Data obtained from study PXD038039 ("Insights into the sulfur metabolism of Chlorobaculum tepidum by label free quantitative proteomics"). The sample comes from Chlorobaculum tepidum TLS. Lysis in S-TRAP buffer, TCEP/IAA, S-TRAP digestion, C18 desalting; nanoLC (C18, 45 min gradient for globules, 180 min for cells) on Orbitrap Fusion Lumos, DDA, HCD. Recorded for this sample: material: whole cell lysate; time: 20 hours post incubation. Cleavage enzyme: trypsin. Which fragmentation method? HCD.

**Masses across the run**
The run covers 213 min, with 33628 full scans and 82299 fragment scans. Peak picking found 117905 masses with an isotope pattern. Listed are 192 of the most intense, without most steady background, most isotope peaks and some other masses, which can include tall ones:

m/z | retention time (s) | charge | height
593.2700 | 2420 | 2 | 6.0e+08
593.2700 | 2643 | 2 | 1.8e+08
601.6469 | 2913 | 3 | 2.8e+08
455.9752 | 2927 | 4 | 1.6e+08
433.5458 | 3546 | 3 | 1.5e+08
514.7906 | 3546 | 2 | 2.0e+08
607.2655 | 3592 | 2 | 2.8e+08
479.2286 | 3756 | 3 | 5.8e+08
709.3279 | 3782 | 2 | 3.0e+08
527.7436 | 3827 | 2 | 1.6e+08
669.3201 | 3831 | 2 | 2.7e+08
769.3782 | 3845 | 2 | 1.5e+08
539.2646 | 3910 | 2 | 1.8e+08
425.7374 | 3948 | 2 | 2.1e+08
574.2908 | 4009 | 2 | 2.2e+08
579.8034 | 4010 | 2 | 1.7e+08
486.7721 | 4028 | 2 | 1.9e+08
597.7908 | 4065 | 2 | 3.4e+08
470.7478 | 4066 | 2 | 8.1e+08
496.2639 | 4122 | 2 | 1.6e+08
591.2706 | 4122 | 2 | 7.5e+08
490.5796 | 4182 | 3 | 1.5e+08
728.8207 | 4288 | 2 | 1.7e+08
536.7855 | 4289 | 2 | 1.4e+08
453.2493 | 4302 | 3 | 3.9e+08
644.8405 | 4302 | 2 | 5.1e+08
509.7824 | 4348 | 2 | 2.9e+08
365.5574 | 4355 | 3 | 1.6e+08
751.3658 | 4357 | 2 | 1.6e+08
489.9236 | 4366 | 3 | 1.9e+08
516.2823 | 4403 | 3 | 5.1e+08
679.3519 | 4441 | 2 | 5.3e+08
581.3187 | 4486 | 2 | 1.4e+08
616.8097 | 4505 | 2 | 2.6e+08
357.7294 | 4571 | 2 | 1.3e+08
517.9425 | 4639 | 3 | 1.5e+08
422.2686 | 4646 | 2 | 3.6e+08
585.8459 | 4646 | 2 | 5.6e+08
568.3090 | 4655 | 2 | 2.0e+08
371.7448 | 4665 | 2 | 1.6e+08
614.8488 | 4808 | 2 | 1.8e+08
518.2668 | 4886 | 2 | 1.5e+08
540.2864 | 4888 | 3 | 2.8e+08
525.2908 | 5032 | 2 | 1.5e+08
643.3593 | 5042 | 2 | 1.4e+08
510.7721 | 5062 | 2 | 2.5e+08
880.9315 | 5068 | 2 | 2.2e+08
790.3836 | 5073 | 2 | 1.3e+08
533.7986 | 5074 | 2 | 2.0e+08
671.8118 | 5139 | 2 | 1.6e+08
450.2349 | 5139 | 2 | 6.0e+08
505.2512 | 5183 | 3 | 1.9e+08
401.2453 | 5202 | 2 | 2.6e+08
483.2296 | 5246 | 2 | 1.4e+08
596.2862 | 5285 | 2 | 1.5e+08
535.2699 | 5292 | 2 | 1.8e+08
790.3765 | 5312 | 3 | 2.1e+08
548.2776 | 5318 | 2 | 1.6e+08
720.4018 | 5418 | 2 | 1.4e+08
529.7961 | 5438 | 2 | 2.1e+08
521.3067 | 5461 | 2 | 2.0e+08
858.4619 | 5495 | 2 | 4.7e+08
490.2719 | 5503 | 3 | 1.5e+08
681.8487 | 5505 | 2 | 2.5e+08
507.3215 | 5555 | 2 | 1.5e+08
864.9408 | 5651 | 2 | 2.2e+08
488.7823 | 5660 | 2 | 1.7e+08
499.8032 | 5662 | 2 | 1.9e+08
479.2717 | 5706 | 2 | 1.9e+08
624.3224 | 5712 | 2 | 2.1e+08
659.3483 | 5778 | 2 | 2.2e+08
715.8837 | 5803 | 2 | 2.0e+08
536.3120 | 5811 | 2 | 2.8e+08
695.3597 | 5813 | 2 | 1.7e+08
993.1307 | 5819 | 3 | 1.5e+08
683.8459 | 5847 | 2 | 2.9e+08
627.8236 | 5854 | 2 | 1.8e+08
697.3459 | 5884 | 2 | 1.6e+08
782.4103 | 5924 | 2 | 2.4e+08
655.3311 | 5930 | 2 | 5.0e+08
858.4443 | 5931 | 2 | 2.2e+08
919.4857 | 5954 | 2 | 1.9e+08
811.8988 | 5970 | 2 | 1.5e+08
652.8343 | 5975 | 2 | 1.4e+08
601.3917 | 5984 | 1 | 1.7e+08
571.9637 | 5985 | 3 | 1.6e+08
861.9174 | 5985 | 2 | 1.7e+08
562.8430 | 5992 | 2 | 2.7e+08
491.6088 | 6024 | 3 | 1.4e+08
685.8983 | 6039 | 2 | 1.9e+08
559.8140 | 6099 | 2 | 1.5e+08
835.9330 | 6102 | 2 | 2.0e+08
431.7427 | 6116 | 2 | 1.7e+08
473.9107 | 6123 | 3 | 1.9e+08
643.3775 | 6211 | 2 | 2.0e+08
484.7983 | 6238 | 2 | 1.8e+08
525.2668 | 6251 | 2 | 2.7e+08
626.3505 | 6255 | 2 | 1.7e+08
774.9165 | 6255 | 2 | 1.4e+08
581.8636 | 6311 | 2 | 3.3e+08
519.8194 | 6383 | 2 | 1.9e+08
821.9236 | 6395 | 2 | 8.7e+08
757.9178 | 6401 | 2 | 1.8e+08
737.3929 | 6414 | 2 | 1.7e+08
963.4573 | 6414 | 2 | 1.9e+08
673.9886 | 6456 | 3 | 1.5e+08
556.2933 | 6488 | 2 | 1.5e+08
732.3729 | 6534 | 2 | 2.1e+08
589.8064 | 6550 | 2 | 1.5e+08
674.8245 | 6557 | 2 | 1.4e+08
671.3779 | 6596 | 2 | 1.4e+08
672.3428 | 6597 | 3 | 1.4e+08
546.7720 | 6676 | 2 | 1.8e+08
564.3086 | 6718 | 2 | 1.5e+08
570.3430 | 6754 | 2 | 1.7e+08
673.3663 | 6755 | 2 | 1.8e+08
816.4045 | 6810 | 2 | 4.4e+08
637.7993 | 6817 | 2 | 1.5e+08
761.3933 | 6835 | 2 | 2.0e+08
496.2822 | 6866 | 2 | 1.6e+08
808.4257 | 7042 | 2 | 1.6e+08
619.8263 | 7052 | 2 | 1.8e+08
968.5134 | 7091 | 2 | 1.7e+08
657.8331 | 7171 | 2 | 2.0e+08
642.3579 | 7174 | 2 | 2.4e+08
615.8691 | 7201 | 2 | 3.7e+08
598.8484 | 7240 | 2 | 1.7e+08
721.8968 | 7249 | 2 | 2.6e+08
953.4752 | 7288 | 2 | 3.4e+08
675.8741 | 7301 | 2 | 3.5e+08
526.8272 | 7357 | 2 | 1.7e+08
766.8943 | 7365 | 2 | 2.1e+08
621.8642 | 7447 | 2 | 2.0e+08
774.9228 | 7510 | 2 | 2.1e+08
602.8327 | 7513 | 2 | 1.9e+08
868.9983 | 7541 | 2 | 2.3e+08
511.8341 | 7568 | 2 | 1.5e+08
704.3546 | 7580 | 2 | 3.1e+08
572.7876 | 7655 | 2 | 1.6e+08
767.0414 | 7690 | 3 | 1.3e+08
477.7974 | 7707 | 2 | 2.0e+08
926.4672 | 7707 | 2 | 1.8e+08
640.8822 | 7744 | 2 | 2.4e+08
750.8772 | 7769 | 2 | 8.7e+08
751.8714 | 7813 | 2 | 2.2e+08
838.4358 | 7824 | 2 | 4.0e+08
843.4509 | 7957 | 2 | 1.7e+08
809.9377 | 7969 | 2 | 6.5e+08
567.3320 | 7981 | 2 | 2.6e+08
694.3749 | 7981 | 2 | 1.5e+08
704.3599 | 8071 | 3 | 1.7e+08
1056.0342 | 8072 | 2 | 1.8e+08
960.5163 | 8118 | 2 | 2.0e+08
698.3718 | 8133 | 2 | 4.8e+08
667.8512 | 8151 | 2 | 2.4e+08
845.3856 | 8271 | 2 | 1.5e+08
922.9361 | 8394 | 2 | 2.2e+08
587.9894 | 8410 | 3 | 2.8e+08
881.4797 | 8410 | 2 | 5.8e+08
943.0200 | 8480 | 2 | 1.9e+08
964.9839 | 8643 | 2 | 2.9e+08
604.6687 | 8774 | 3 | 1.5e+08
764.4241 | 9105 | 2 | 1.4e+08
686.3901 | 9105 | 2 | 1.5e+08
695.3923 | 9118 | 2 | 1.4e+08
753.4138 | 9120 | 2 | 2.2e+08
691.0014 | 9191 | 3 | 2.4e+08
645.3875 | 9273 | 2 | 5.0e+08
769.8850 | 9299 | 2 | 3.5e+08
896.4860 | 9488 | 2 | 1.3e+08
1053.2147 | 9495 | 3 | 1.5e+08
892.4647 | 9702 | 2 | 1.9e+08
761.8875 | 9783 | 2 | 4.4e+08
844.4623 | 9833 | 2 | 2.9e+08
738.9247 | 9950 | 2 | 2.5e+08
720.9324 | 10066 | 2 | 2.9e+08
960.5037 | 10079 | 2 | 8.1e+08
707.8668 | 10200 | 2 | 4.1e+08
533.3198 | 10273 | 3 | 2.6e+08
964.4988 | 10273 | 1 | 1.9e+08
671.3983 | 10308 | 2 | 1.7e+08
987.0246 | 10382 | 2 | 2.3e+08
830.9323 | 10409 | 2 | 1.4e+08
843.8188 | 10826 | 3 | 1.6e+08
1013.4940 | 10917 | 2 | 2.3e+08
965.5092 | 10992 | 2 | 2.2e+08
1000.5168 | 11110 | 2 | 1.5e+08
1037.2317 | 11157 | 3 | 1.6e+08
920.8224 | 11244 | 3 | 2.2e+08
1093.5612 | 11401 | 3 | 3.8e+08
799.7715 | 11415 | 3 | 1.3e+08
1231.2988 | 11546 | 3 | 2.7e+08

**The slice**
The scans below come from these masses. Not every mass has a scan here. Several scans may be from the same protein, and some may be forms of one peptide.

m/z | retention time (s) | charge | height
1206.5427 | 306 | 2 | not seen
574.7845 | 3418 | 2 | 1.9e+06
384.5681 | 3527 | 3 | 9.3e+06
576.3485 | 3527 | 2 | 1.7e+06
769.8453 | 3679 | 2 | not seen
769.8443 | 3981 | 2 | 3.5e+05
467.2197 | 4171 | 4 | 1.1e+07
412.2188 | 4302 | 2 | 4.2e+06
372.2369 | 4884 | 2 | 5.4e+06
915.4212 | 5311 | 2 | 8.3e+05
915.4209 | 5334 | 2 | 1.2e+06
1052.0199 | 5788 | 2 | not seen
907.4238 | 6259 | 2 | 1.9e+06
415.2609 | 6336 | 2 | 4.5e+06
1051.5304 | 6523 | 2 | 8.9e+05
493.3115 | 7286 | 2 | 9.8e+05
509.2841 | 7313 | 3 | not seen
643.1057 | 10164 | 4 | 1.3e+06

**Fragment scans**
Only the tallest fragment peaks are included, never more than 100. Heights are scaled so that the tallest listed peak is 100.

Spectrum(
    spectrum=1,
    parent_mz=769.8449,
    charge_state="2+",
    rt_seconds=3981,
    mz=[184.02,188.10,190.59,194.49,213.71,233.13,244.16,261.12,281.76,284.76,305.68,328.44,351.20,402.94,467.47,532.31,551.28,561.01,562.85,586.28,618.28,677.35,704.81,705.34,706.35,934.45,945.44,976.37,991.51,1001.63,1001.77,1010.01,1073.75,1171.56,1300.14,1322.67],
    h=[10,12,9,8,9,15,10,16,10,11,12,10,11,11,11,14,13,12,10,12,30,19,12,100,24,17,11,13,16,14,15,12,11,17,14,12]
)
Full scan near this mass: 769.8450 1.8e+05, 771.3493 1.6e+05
Possible peptides: {"TAMPGM[Oxidation]SAEDSANLK": "about even"}
Interpreted peaks: 532.31 -> y5; 934.45 -> y9; 618.28 -> y12^2; 1171.56 -> y12-CH4SO; 586.28 -> y12-CH4SO^2

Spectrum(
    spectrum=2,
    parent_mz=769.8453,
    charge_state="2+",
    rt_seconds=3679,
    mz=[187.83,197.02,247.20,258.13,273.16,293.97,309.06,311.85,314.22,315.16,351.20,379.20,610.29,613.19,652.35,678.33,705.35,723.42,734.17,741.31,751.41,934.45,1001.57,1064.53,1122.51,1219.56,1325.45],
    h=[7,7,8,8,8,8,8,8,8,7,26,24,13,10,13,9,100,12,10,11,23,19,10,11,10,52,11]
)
Possible peptides: {"TAM[Oxidation]PGMSAEDSANLK": "about even"}
Interpreted peaks: 934.45 -> y9; 1122.51 -> y11; 1219.56 -> y12; 610.29 -> y12^2

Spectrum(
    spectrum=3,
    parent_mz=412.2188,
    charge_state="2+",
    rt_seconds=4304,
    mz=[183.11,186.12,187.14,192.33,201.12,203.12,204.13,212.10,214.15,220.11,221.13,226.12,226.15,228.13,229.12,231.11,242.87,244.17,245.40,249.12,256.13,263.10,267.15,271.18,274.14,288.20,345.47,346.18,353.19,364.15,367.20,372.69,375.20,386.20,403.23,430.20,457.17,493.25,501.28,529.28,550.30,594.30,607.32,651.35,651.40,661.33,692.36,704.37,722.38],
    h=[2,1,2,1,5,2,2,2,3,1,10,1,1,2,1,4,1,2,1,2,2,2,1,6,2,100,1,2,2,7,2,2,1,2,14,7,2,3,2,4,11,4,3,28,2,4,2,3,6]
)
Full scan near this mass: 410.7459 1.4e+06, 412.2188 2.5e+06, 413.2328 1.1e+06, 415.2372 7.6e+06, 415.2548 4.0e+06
Possible peptides: {"TATFDIR": "almost certain"}
Interpreted peaks: 288.20 -> y2; 403.23 -> y3; 550.30 -> y4; 651.35 -> y5; 722.38 -> y6; 274.14 -> b3; 271.18 -> y2-NH3; 386.20 -> y3-NH3; 704.37 -> y6-H2O; 256.13 -> b3-H2O; 201.12 -> int(DI-CO); 221.13 -> int(TF-CO); 229.12 -> int(DI); 231.11 -> int(TF-H2O); 249.12 -> int(TF); 263.10 -> int(FD); 364.15 -> int(TFD)
Probable second peptide in the scan: SRGEVITFNGR (3+, m/z 412.55): 346.18 -> y3; 430.20 -> b4; 493.25 -> y4; 529.28 -> b5; 594.30 -> y5

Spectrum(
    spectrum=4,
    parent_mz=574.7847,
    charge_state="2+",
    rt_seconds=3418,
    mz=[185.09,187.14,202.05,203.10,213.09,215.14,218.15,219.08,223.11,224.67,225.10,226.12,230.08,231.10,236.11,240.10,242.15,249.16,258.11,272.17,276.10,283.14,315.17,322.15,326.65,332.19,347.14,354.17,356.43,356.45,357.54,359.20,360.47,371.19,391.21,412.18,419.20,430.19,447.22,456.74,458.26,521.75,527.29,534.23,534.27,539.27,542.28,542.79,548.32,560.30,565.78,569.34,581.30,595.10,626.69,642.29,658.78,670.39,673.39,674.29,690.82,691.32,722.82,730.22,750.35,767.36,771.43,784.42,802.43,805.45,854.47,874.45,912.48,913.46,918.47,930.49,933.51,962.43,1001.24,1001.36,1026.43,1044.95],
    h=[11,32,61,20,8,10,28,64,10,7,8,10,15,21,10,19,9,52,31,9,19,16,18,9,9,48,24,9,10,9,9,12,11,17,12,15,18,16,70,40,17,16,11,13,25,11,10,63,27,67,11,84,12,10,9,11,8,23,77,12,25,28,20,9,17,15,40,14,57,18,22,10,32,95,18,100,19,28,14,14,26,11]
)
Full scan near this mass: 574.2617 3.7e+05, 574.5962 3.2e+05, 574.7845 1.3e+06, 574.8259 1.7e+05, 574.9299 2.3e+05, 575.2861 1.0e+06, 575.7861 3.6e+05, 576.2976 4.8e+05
Possible peptides: {"AM[Oxidation]QELLDNAK": "almost certain"}
Interpreted peaks: 218.15 -> y2; 332.19 -> y3; 447.22 -> y4; 560.30 -> y5; 673.39 -> y6; 802.43 -> y7; 930.49 -> y8; 539.27 -> y9^2; 219.08 -> b2; 347.14 -> b3; 315.17 -> y3-NH3; 430.19 -> y4-NH3; 784.42 -> y7-H2O; 912.48 -> y8-H2O; 913.46 -> y8-NH3; 456.74 -> y8-H2O^2; 283.14 -> b3-CH4SO; 412.18 -> b4-CH4SO; 542.79 -> parent-CH4SO^2; 565.78 -> parent-H2O^2; 371.19 -> int(QEL)

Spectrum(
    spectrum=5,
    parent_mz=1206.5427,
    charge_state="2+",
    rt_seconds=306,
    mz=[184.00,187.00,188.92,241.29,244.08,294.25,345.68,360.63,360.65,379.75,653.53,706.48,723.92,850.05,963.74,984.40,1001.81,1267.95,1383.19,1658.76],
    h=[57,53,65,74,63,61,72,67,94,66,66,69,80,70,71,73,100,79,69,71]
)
Possible peptides: not identified

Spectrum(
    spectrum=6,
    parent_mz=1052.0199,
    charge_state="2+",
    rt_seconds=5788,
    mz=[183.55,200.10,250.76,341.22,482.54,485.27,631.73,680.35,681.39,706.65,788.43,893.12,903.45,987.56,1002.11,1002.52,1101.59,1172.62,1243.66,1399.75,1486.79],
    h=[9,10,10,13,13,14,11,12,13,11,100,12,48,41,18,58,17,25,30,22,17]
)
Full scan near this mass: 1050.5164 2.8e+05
Possible peptides: {"SAQESNSGVAAVVN[Deamidated]GVEITNR": "highly likely"}
Interpreted peaks: 788.43 -> y7; 903.45 -> y8; 1002.52 -> y9; 1101.59 -> y10; 1172.62 -> y11; 1243.66 -> y12; 1399.75 -> y14; 1486.79 -> y15; 200.10 -> int(AQ); 341.22 -> int(VAAV)

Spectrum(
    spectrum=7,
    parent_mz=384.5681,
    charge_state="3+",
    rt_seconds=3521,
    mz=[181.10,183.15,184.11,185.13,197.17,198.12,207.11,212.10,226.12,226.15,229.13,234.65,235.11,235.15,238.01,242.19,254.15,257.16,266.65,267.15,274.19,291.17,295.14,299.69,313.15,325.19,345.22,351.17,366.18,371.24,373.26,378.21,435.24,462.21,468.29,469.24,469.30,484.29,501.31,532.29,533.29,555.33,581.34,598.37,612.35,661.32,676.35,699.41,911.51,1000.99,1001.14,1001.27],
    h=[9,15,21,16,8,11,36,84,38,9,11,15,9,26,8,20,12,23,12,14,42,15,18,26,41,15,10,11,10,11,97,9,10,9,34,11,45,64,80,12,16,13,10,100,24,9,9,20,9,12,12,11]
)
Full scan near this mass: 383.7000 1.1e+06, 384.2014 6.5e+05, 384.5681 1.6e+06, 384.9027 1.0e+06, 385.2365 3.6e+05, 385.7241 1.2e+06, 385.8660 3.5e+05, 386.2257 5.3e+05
Possible peptides: {"LKPNTPQVVR": "almost certain"}
Interpreted peaks: 274.19 -> y2; 373.26 -> y3; 501.31 -> y4; 598.37 -> y5; 299.69 -> y5^2; 699.41 -> y6; 242.19 -> b2; 257.16 -> y2-NH3; 484.29 -> y4-NH3; 581.34 -> y5-NH3; 291.17 -> y5-NH3^2; 184.11 -> int(PN-CO); 198.12 -> int(PQ-CO); 212.10 -> int(PN); 226.12 -> int(PQ); 226.15 -> int(KP); 295.14 -> int(PNT-H2O); 313.15 -> int(PNT); 325.19 -> int(PQV)

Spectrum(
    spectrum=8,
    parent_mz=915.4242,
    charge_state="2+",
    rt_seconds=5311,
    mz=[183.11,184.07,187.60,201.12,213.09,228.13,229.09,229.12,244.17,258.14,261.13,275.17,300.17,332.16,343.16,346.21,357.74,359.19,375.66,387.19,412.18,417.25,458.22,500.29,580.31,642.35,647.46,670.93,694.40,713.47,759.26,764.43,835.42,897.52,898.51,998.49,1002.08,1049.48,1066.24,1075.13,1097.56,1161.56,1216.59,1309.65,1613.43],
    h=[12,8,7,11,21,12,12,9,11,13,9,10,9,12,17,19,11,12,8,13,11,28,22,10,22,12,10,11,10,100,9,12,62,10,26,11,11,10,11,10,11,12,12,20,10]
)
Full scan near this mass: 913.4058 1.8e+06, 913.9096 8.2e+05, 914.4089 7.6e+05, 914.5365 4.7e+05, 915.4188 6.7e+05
Possible peptides: {"LDNNPDYSM[Oxidation]ALYAAQK": "almost certain"}
Interpreted peaks: 275.17 -> y2; 346.21 -> y3; 417.25 -> y4; 580.31 -> y5; 764.43 -> y7; 998.49 -> y9; 1161.56 -> y10; 229.12 -> b2; 343.16 -> b3; 258.14 -> y2-NH3; 1097.56 -> y10-CH4SO; 1309.65 -> y12-CH4SO; 201.12 -> a2; 332.16 -> int(M[Oxidation]AL)

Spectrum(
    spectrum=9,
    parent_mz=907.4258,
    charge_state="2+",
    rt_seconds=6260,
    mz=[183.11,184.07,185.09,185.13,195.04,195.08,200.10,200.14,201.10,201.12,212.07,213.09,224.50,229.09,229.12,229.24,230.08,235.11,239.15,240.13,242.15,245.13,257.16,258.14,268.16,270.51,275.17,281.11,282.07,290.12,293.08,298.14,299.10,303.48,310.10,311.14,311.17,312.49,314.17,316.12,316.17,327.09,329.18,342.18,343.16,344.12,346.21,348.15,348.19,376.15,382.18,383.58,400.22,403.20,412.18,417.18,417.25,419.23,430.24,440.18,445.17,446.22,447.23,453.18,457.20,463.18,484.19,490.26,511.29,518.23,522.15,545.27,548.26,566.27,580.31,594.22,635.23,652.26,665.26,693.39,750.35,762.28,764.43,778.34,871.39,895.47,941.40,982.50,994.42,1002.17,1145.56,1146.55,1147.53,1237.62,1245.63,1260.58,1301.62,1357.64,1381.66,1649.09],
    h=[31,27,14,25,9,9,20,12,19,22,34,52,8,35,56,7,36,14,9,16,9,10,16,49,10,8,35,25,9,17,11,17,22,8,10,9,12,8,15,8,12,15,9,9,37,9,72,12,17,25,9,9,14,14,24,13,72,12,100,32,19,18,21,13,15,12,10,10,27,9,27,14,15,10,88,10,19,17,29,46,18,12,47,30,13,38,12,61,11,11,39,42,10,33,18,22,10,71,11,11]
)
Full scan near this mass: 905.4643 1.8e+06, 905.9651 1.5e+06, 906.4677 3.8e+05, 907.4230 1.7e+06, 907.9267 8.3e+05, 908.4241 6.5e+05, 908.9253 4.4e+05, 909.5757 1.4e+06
Relative to scan 8, this peptide measures about 16.00 Da lighter. Shared peaks include that scan's b2, b3, y2, y3, y4, y5 and y7. Moved by the same mass: that scan's y9 to 982.50, y10 to 1145.56.
Possible peptides: {"LDNNPDYSMALYAAQK": "almost certain"}
Interpreted peaks: 275.17 -> y2; 346.21 -> y3; 417.25 -> y4; 580.31 -> y5; 693.39 -> y6; 764.43 -> y7; 895.47 -> y8; 982.50 -> y9; 1145.56 -> y10; 1260.58 -> y11; 1357.64 -> y12; 229.12 -> b2; 343.16 -> b3; 457.20 -> b4; 257.16 -> y2-H2O; 258.14 -> y2-NH3; 329.18 -> y3-NH3; 400.22 -> y4-NH3; 440.18 -> b4-NH3; 652.26 -> b6-NH3; 201.12 -> a2; 290.12 -> int(SMA); 316.17 -> int(MAL); 344.12 -> int(DNN); 348.19 -> int(ALY); 376.15 -> int(PDY); 403.20 -> int(SMAL); 419.23 -> int(ALYA); 453.18 -> int(YSMA); 463.18 -> int(PDYS); 594.22 -> int(PDYSM); 665.26 -> int(PDYSMA)

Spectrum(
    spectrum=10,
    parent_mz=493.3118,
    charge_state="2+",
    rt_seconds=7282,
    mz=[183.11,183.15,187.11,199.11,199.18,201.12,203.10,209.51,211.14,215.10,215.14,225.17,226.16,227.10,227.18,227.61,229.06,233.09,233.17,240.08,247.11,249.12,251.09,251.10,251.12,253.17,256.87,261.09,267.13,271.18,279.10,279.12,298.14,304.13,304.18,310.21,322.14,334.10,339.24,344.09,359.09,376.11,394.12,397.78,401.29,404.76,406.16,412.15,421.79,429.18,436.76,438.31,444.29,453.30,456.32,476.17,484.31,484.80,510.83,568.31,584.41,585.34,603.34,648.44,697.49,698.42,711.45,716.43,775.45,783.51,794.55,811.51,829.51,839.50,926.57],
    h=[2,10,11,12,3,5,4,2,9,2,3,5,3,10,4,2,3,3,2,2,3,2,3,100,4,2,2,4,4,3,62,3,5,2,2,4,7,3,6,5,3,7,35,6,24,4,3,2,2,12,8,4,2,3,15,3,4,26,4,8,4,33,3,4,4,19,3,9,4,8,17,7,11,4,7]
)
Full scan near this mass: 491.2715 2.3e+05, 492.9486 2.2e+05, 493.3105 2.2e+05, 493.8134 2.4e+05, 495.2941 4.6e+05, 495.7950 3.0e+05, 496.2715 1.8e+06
Possible peptides: {"RILSDLIR": "almost certain"}
Interpreted peaks: 401.29 -> y3; 603.34 -> y5; 716.43 -> y6; 829.51 -> y7; 585.34 -> b5; 698.42 -> b6; 811.51 -> b7; 271.18 -> y2-NH3; 253.17 -> b2-NH3; 568.31 -> b5-NH3; 783.51 -> a7; 484.31 -> parent-H2O^2; 484.80 -> parent-NH3^2

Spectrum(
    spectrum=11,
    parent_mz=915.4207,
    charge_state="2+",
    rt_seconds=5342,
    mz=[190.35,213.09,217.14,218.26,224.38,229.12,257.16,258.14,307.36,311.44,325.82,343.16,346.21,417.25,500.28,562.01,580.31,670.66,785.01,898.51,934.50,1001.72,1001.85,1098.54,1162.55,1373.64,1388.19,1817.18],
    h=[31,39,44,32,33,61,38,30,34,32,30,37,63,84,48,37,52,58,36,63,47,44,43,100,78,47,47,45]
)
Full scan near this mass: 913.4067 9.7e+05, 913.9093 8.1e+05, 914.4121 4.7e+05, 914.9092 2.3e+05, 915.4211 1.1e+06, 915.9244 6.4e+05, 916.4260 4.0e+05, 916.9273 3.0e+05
The same precursor as scan 8. The peaks in common include scan 8's b2, b3, y3, y4 and y5.
Possible peptides: {"LDNNPDYSM[Oxidation]ALYAAQK": "highly likely"}
Interpreted peaks: 346.21 -> y3; 417.25 -> y4; 580.31 -> y5; 1373.64 -> y12; 229.12 -> b2; 343.16 -> b3; 257.16 -> y2-H2O; 258.14 -> y2-NH3; 934.50 -> y9-CH4SO

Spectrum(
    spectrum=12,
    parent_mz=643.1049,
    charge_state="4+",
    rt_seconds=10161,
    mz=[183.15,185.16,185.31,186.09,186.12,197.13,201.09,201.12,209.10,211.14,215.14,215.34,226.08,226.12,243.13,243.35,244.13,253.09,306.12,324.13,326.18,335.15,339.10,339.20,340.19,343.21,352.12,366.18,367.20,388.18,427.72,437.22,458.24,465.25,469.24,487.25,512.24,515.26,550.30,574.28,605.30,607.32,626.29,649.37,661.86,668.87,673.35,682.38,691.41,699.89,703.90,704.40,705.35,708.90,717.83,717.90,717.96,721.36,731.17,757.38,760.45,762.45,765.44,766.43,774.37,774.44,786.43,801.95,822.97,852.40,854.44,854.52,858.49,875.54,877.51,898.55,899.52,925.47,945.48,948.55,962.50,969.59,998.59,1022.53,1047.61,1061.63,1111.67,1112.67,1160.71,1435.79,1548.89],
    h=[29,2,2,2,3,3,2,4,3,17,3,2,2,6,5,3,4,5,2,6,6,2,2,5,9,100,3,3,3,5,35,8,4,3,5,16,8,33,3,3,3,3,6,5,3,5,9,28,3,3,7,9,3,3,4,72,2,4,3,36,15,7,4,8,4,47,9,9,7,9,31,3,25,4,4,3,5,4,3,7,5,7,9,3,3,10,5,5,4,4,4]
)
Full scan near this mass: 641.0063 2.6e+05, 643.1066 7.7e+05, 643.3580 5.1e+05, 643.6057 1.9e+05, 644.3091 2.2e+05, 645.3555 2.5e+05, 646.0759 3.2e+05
Possible peptides: {"SGDKVSVILVLHDAIPAPLEGDPAR": "almost certain"}
Interpreted peaks: 343.21 -> y3; 458.24 -> y4; 515.26 -> y5; 757.38 -> y7; 854.44 -> y8; 427.72 -> y8^2; 925.47 -> y9; 1022.53 -> y10; 388.18 -> b4; 487.25 -> b5; 244.13 -> b5^2; 574.28 -> b6; 673.35 -> b7; 786.43 -> b8; 899.52 -> b9; 998.59 -> b10; 1111.67 -> b11; 682.38 -> b13^2; 717.90 -> b14^2; 774.44 -> b15^2; 822.97 -> b16^2; 858.49 -> b17^2; 326.18 -> y3-NH3; 626.29 -> y6-H2O; 721.36 -> y14-NH3^2; 469.24 -> b5-H2O; 708.90 -> b14-H2O^2; 765.44 -> b15-H2O^2; 183.15 -> int(IP-CO); 211.14 -> int(IP); 215.14 -> int(LE-CO); 243.13 -> int(LE); 253.09 -> int(HD); 324.13 -> int(HDA); 340.19 -> int(PLE); 366.18 -> int(LHD); 437.22 -> int(LHDA); 465.25 -> int(VLHD); 512.24 -> int(PLEGD); 1112.67 -> b11+i

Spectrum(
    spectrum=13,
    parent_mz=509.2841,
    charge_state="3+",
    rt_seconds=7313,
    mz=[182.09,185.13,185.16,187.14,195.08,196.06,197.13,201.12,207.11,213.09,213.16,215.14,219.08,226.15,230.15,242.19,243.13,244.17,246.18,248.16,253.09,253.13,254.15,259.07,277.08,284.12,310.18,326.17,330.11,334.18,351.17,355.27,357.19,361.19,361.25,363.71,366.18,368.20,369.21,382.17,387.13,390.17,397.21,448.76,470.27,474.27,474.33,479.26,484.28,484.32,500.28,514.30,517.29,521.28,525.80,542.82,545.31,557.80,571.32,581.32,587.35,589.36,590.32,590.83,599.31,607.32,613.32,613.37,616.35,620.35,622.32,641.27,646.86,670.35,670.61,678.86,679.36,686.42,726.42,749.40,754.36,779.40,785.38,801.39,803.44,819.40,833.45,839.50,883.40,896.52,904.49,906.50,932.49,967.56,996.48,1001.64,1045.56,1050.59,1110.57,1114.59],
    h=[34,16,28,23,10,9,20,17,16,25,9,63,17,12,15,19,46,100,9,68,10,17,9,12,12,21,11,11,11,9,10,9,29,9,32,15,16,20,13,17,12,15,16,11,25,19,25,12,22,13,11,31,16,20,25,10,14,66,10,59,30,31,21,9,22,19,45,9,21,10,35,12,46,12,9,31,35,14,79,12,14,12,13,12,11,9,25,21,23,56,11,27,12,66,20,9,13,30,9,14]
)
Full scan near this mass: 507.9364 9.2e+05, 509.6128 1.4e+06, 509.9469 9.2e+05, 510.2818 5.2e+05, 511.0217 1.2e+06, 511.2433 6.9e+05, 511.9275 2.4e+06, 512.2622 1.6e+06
Possible peptides: none found
Seems to contain ions of: AVLEM[Oxidation]AGIHDILTK (3+, m/z 509.61): 248.16 -> y2; 361.25 -> y3; 474.33 -> y4; 589.36 -> y5; 726.42 -> y6; 839.50 -> y7; 896.52 -> y8; 967.56 -> y9; 1114.59 -> y10

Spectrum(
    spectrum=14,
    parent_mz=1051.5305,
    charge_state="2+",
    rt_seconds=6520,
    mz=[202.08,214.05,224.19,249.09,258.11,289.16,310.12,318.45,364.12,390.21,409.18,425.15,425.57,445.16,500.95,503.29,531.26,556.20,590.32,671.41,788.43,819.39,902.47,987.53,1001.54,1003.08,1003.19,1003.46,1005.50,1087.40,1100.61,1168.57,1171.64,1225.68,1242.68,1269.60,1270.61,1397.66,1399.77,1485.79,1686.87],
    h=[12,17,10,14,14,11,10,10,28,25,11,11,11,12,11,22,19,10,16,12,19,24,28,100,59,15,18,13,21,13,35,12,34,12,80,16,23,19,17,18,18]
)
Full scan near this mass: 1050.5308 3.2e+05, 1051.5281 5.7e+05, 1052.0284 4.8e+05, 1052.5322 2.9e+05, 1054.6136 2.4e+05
Relative to scan 6, this peptide measures about 0.98 Da lighter. The peaks in common include that scan's y7. Shifted by that mass: scan 6's y8 to 902.47, y9 to 1001.54, y10 to 1100.61, y11 to 1171.64, y12 to 1242.68.
Possible peptides: {"SAQESNSGVAAVVNGVEITNR": "almost certain"}
Interpreted peaks: 289.16 -> y2; 390.21 -> y3; 503.29 -> y4; 788.43 -> y7; 902.47 -> y8; 1001.54 -> y9; 1100.61 -> y10; 1171.64 -> y11; 1242.68 -> y12; 1485.79 -> y15; 1686.87 -> y17; 202.08 -> int(SN); 258.11 -> int(QE)
Probable second peptide in the scan: TM[Oxidation]DLDLQTYSVGGDSTINR (2+, m/z 1051.48): 249.09 -> b2; 364.12 -> b3; 590.32 -> y5; 819.39 -> y8; 1005.50 -> y10; 1269.60 -> y12; 1397.66 -> y13

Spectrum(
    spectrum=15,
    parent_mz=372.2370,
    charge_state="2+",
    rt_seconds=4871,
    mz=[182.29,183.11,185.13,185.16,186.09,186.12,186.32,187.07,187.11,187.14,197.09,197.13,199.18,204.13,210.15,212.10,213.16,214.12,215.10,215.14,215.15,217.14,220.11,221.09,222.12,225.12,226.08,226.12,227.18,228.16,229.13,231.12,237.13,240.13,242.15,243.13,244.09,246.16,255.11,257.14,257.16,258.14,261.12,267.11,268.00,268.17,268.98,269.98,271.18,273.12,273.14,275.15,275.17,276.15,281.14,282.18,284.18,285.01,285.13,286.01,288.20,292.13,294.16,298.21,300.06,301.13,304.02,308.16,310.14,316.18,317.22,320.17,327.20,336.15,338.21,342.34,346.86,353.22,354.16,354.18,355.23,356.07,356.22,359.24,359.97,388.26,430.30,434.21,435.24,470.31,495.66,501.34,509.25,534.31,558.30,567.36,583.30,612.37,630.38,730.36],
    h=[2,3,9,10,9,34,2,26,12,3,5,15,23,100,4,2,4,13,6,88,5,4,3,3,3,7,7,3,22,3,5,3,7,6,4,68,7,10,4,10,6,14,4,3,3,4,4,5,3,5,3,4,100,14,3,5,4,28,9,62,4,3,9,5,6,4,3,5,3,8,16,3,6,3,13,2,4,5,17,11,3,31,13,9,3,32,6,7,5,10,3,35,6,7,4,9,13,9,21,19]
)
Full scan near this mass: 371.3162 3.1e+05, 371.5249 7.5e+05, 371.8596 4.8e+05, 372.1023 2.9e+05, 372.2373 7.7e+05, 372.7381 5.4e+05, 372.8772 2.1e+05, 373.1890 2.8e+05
Possible peptides: {"IELLAGK": "almost certain"}
Interpreted peaks: 204.13 -> y2; 275.17 -> y3; 388.26 -> y4; 501.34 -> y5; 630.38 -> y6; 243.13 -> b2; 356.22 -> b3; 186.12 -> y2-H2O; 187.11 -> y2-NH3; 257.16 -> y3-H2O; 258.14 -> y3-NH3; 612.37 -> y6-H2O; 225.12 -> b2-H2O; 338.21 -> b3-H2O; 215.14 -> a2; 185.13 -> int(LA); 199.18 -> int(LL-CO); 227.18 -> int(LL); 242.15 -> int(LAG); 298.21 -> int(LLA); 355.23 -> int(LLAG)

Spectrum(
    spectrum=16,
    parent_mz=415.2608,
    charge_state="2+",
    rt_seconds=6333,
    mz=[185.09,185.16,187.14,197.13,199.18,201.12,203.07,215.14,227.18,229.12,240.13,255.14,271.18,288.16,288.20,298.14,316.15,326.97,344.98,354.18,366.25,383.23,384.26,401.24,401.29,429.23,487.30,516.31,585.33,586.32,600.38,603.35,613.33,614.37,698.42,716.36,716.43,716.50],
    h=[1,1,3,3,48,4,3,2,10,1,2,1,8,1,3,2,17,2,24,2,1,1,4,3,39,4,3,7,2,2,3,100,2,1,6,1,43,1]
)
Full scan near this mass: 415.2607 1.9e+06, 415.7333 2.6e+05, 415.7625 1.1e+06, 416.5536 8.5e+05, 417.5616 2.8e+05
Compared with scan 10, the neutral mass is about 156.10 Da lighter. Recurring here: that scan's y3, y5 and y6. Moved by the same mass: that scan's b5 to 429.23 (b4 here).
Possible peptides: {"ILSDLIR": "almost certain"}
Interpreted peaks: 288.20 -> y2; 401.29 -> y3; 516.31 -> y4; 603.35 -> y5; 716.43 -> y6; 227.18 -> b2; 429.23 -> b4; 271.18 -> y2-NH3; 384.26 -> y3-NH3; 585.33 -> y5-H2O; 586.32 -> y5-NH3; 698.42 -> y6-H2O; 199.18 -> a2; 401.24 -> a4; 201.12 -> int(LS); 203.07 -> int(SD); 229.12 -> int(DL); 298.14 -> int(LSD-H2O); 316.15 -> int(LSD)

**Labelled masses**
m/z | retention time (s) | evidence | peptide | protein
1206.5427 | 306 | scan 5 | unlabelled | -
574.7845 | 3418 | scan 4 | AM[Oxidation]QELLDNAK | Lipoprotein, putative (Q8KEH8)
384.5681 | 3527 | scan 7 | LKPNTPQVVR | Lipoprotein, putative (Q8KEH8)
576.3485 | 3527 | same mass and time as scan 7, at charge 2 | LKPNTPQVVR | Lipoprotein, putative (Q8KEH8)
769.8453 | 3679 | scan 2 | TAM[Oxidation]PGMSAEDSANLK (uncertain) | Lipoprotein, putative (Q8KEH8), if the peptide is right
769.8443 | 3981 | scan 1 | TAMPGM[Oxidation]SAEDSANLK (uncertain) | Lipoprotein, putative (Q8KEH8), if the peptide is right
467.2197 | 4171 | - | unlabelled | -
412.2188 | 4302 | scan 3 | TATFDIR | Lipoprotein, putative (Q8KEH8)
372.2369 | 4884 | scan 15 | IELLAGK | Lipoprotein, putative (Q8KEH8)
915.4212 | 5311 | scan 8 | LDNNPDYSM[Oxidation]ALYAAQK | Lipoprotein, putative (Q8KEH8)
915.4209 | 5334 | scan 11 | LDNNPDYSM[Oxidation]ALYAAQK | Lipoprotein, putative (Q8KEH8)
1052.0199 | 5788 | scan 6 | SAQESNSGVAAVVN[Deamidated]GVEITNR | Lipoprotein, putative (Q8KEH8)
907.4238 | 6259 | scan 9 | LDNNPDYSMALYAAQK | Lipoprotein, putative (Q8KEH8)
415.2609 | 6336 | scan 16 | ILSDLIR | Lipoprotein, putative (Q8KEH8)
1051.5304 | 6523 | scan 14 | SAQESNSGVAAVVNGVEITNR | Lipoprotein, putative (Q8KEH8)
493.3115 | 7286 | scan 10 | RILSDLIR | Lipoprotein, putative (Q8KEH8)
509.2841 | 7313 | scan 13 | unlabelled | -
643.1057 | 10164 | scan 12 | SGDKVSVILVLHDAIPAPLEGDPAR | Lipoprotein, putative (Q8KEH8)

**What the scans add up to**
- Scans 3, 4, 6, 7, 8, 9, 10, 11, 12, 14, 15 and 16: 9 peptides of Lipoprotein, putative (CT0711, Q8KEH8). These scans cover residues 23-43, 68-82, 88-103, 208-242, 261-270 and 350-356 of its 450 residues. Scans 1 and 2 may belong here too.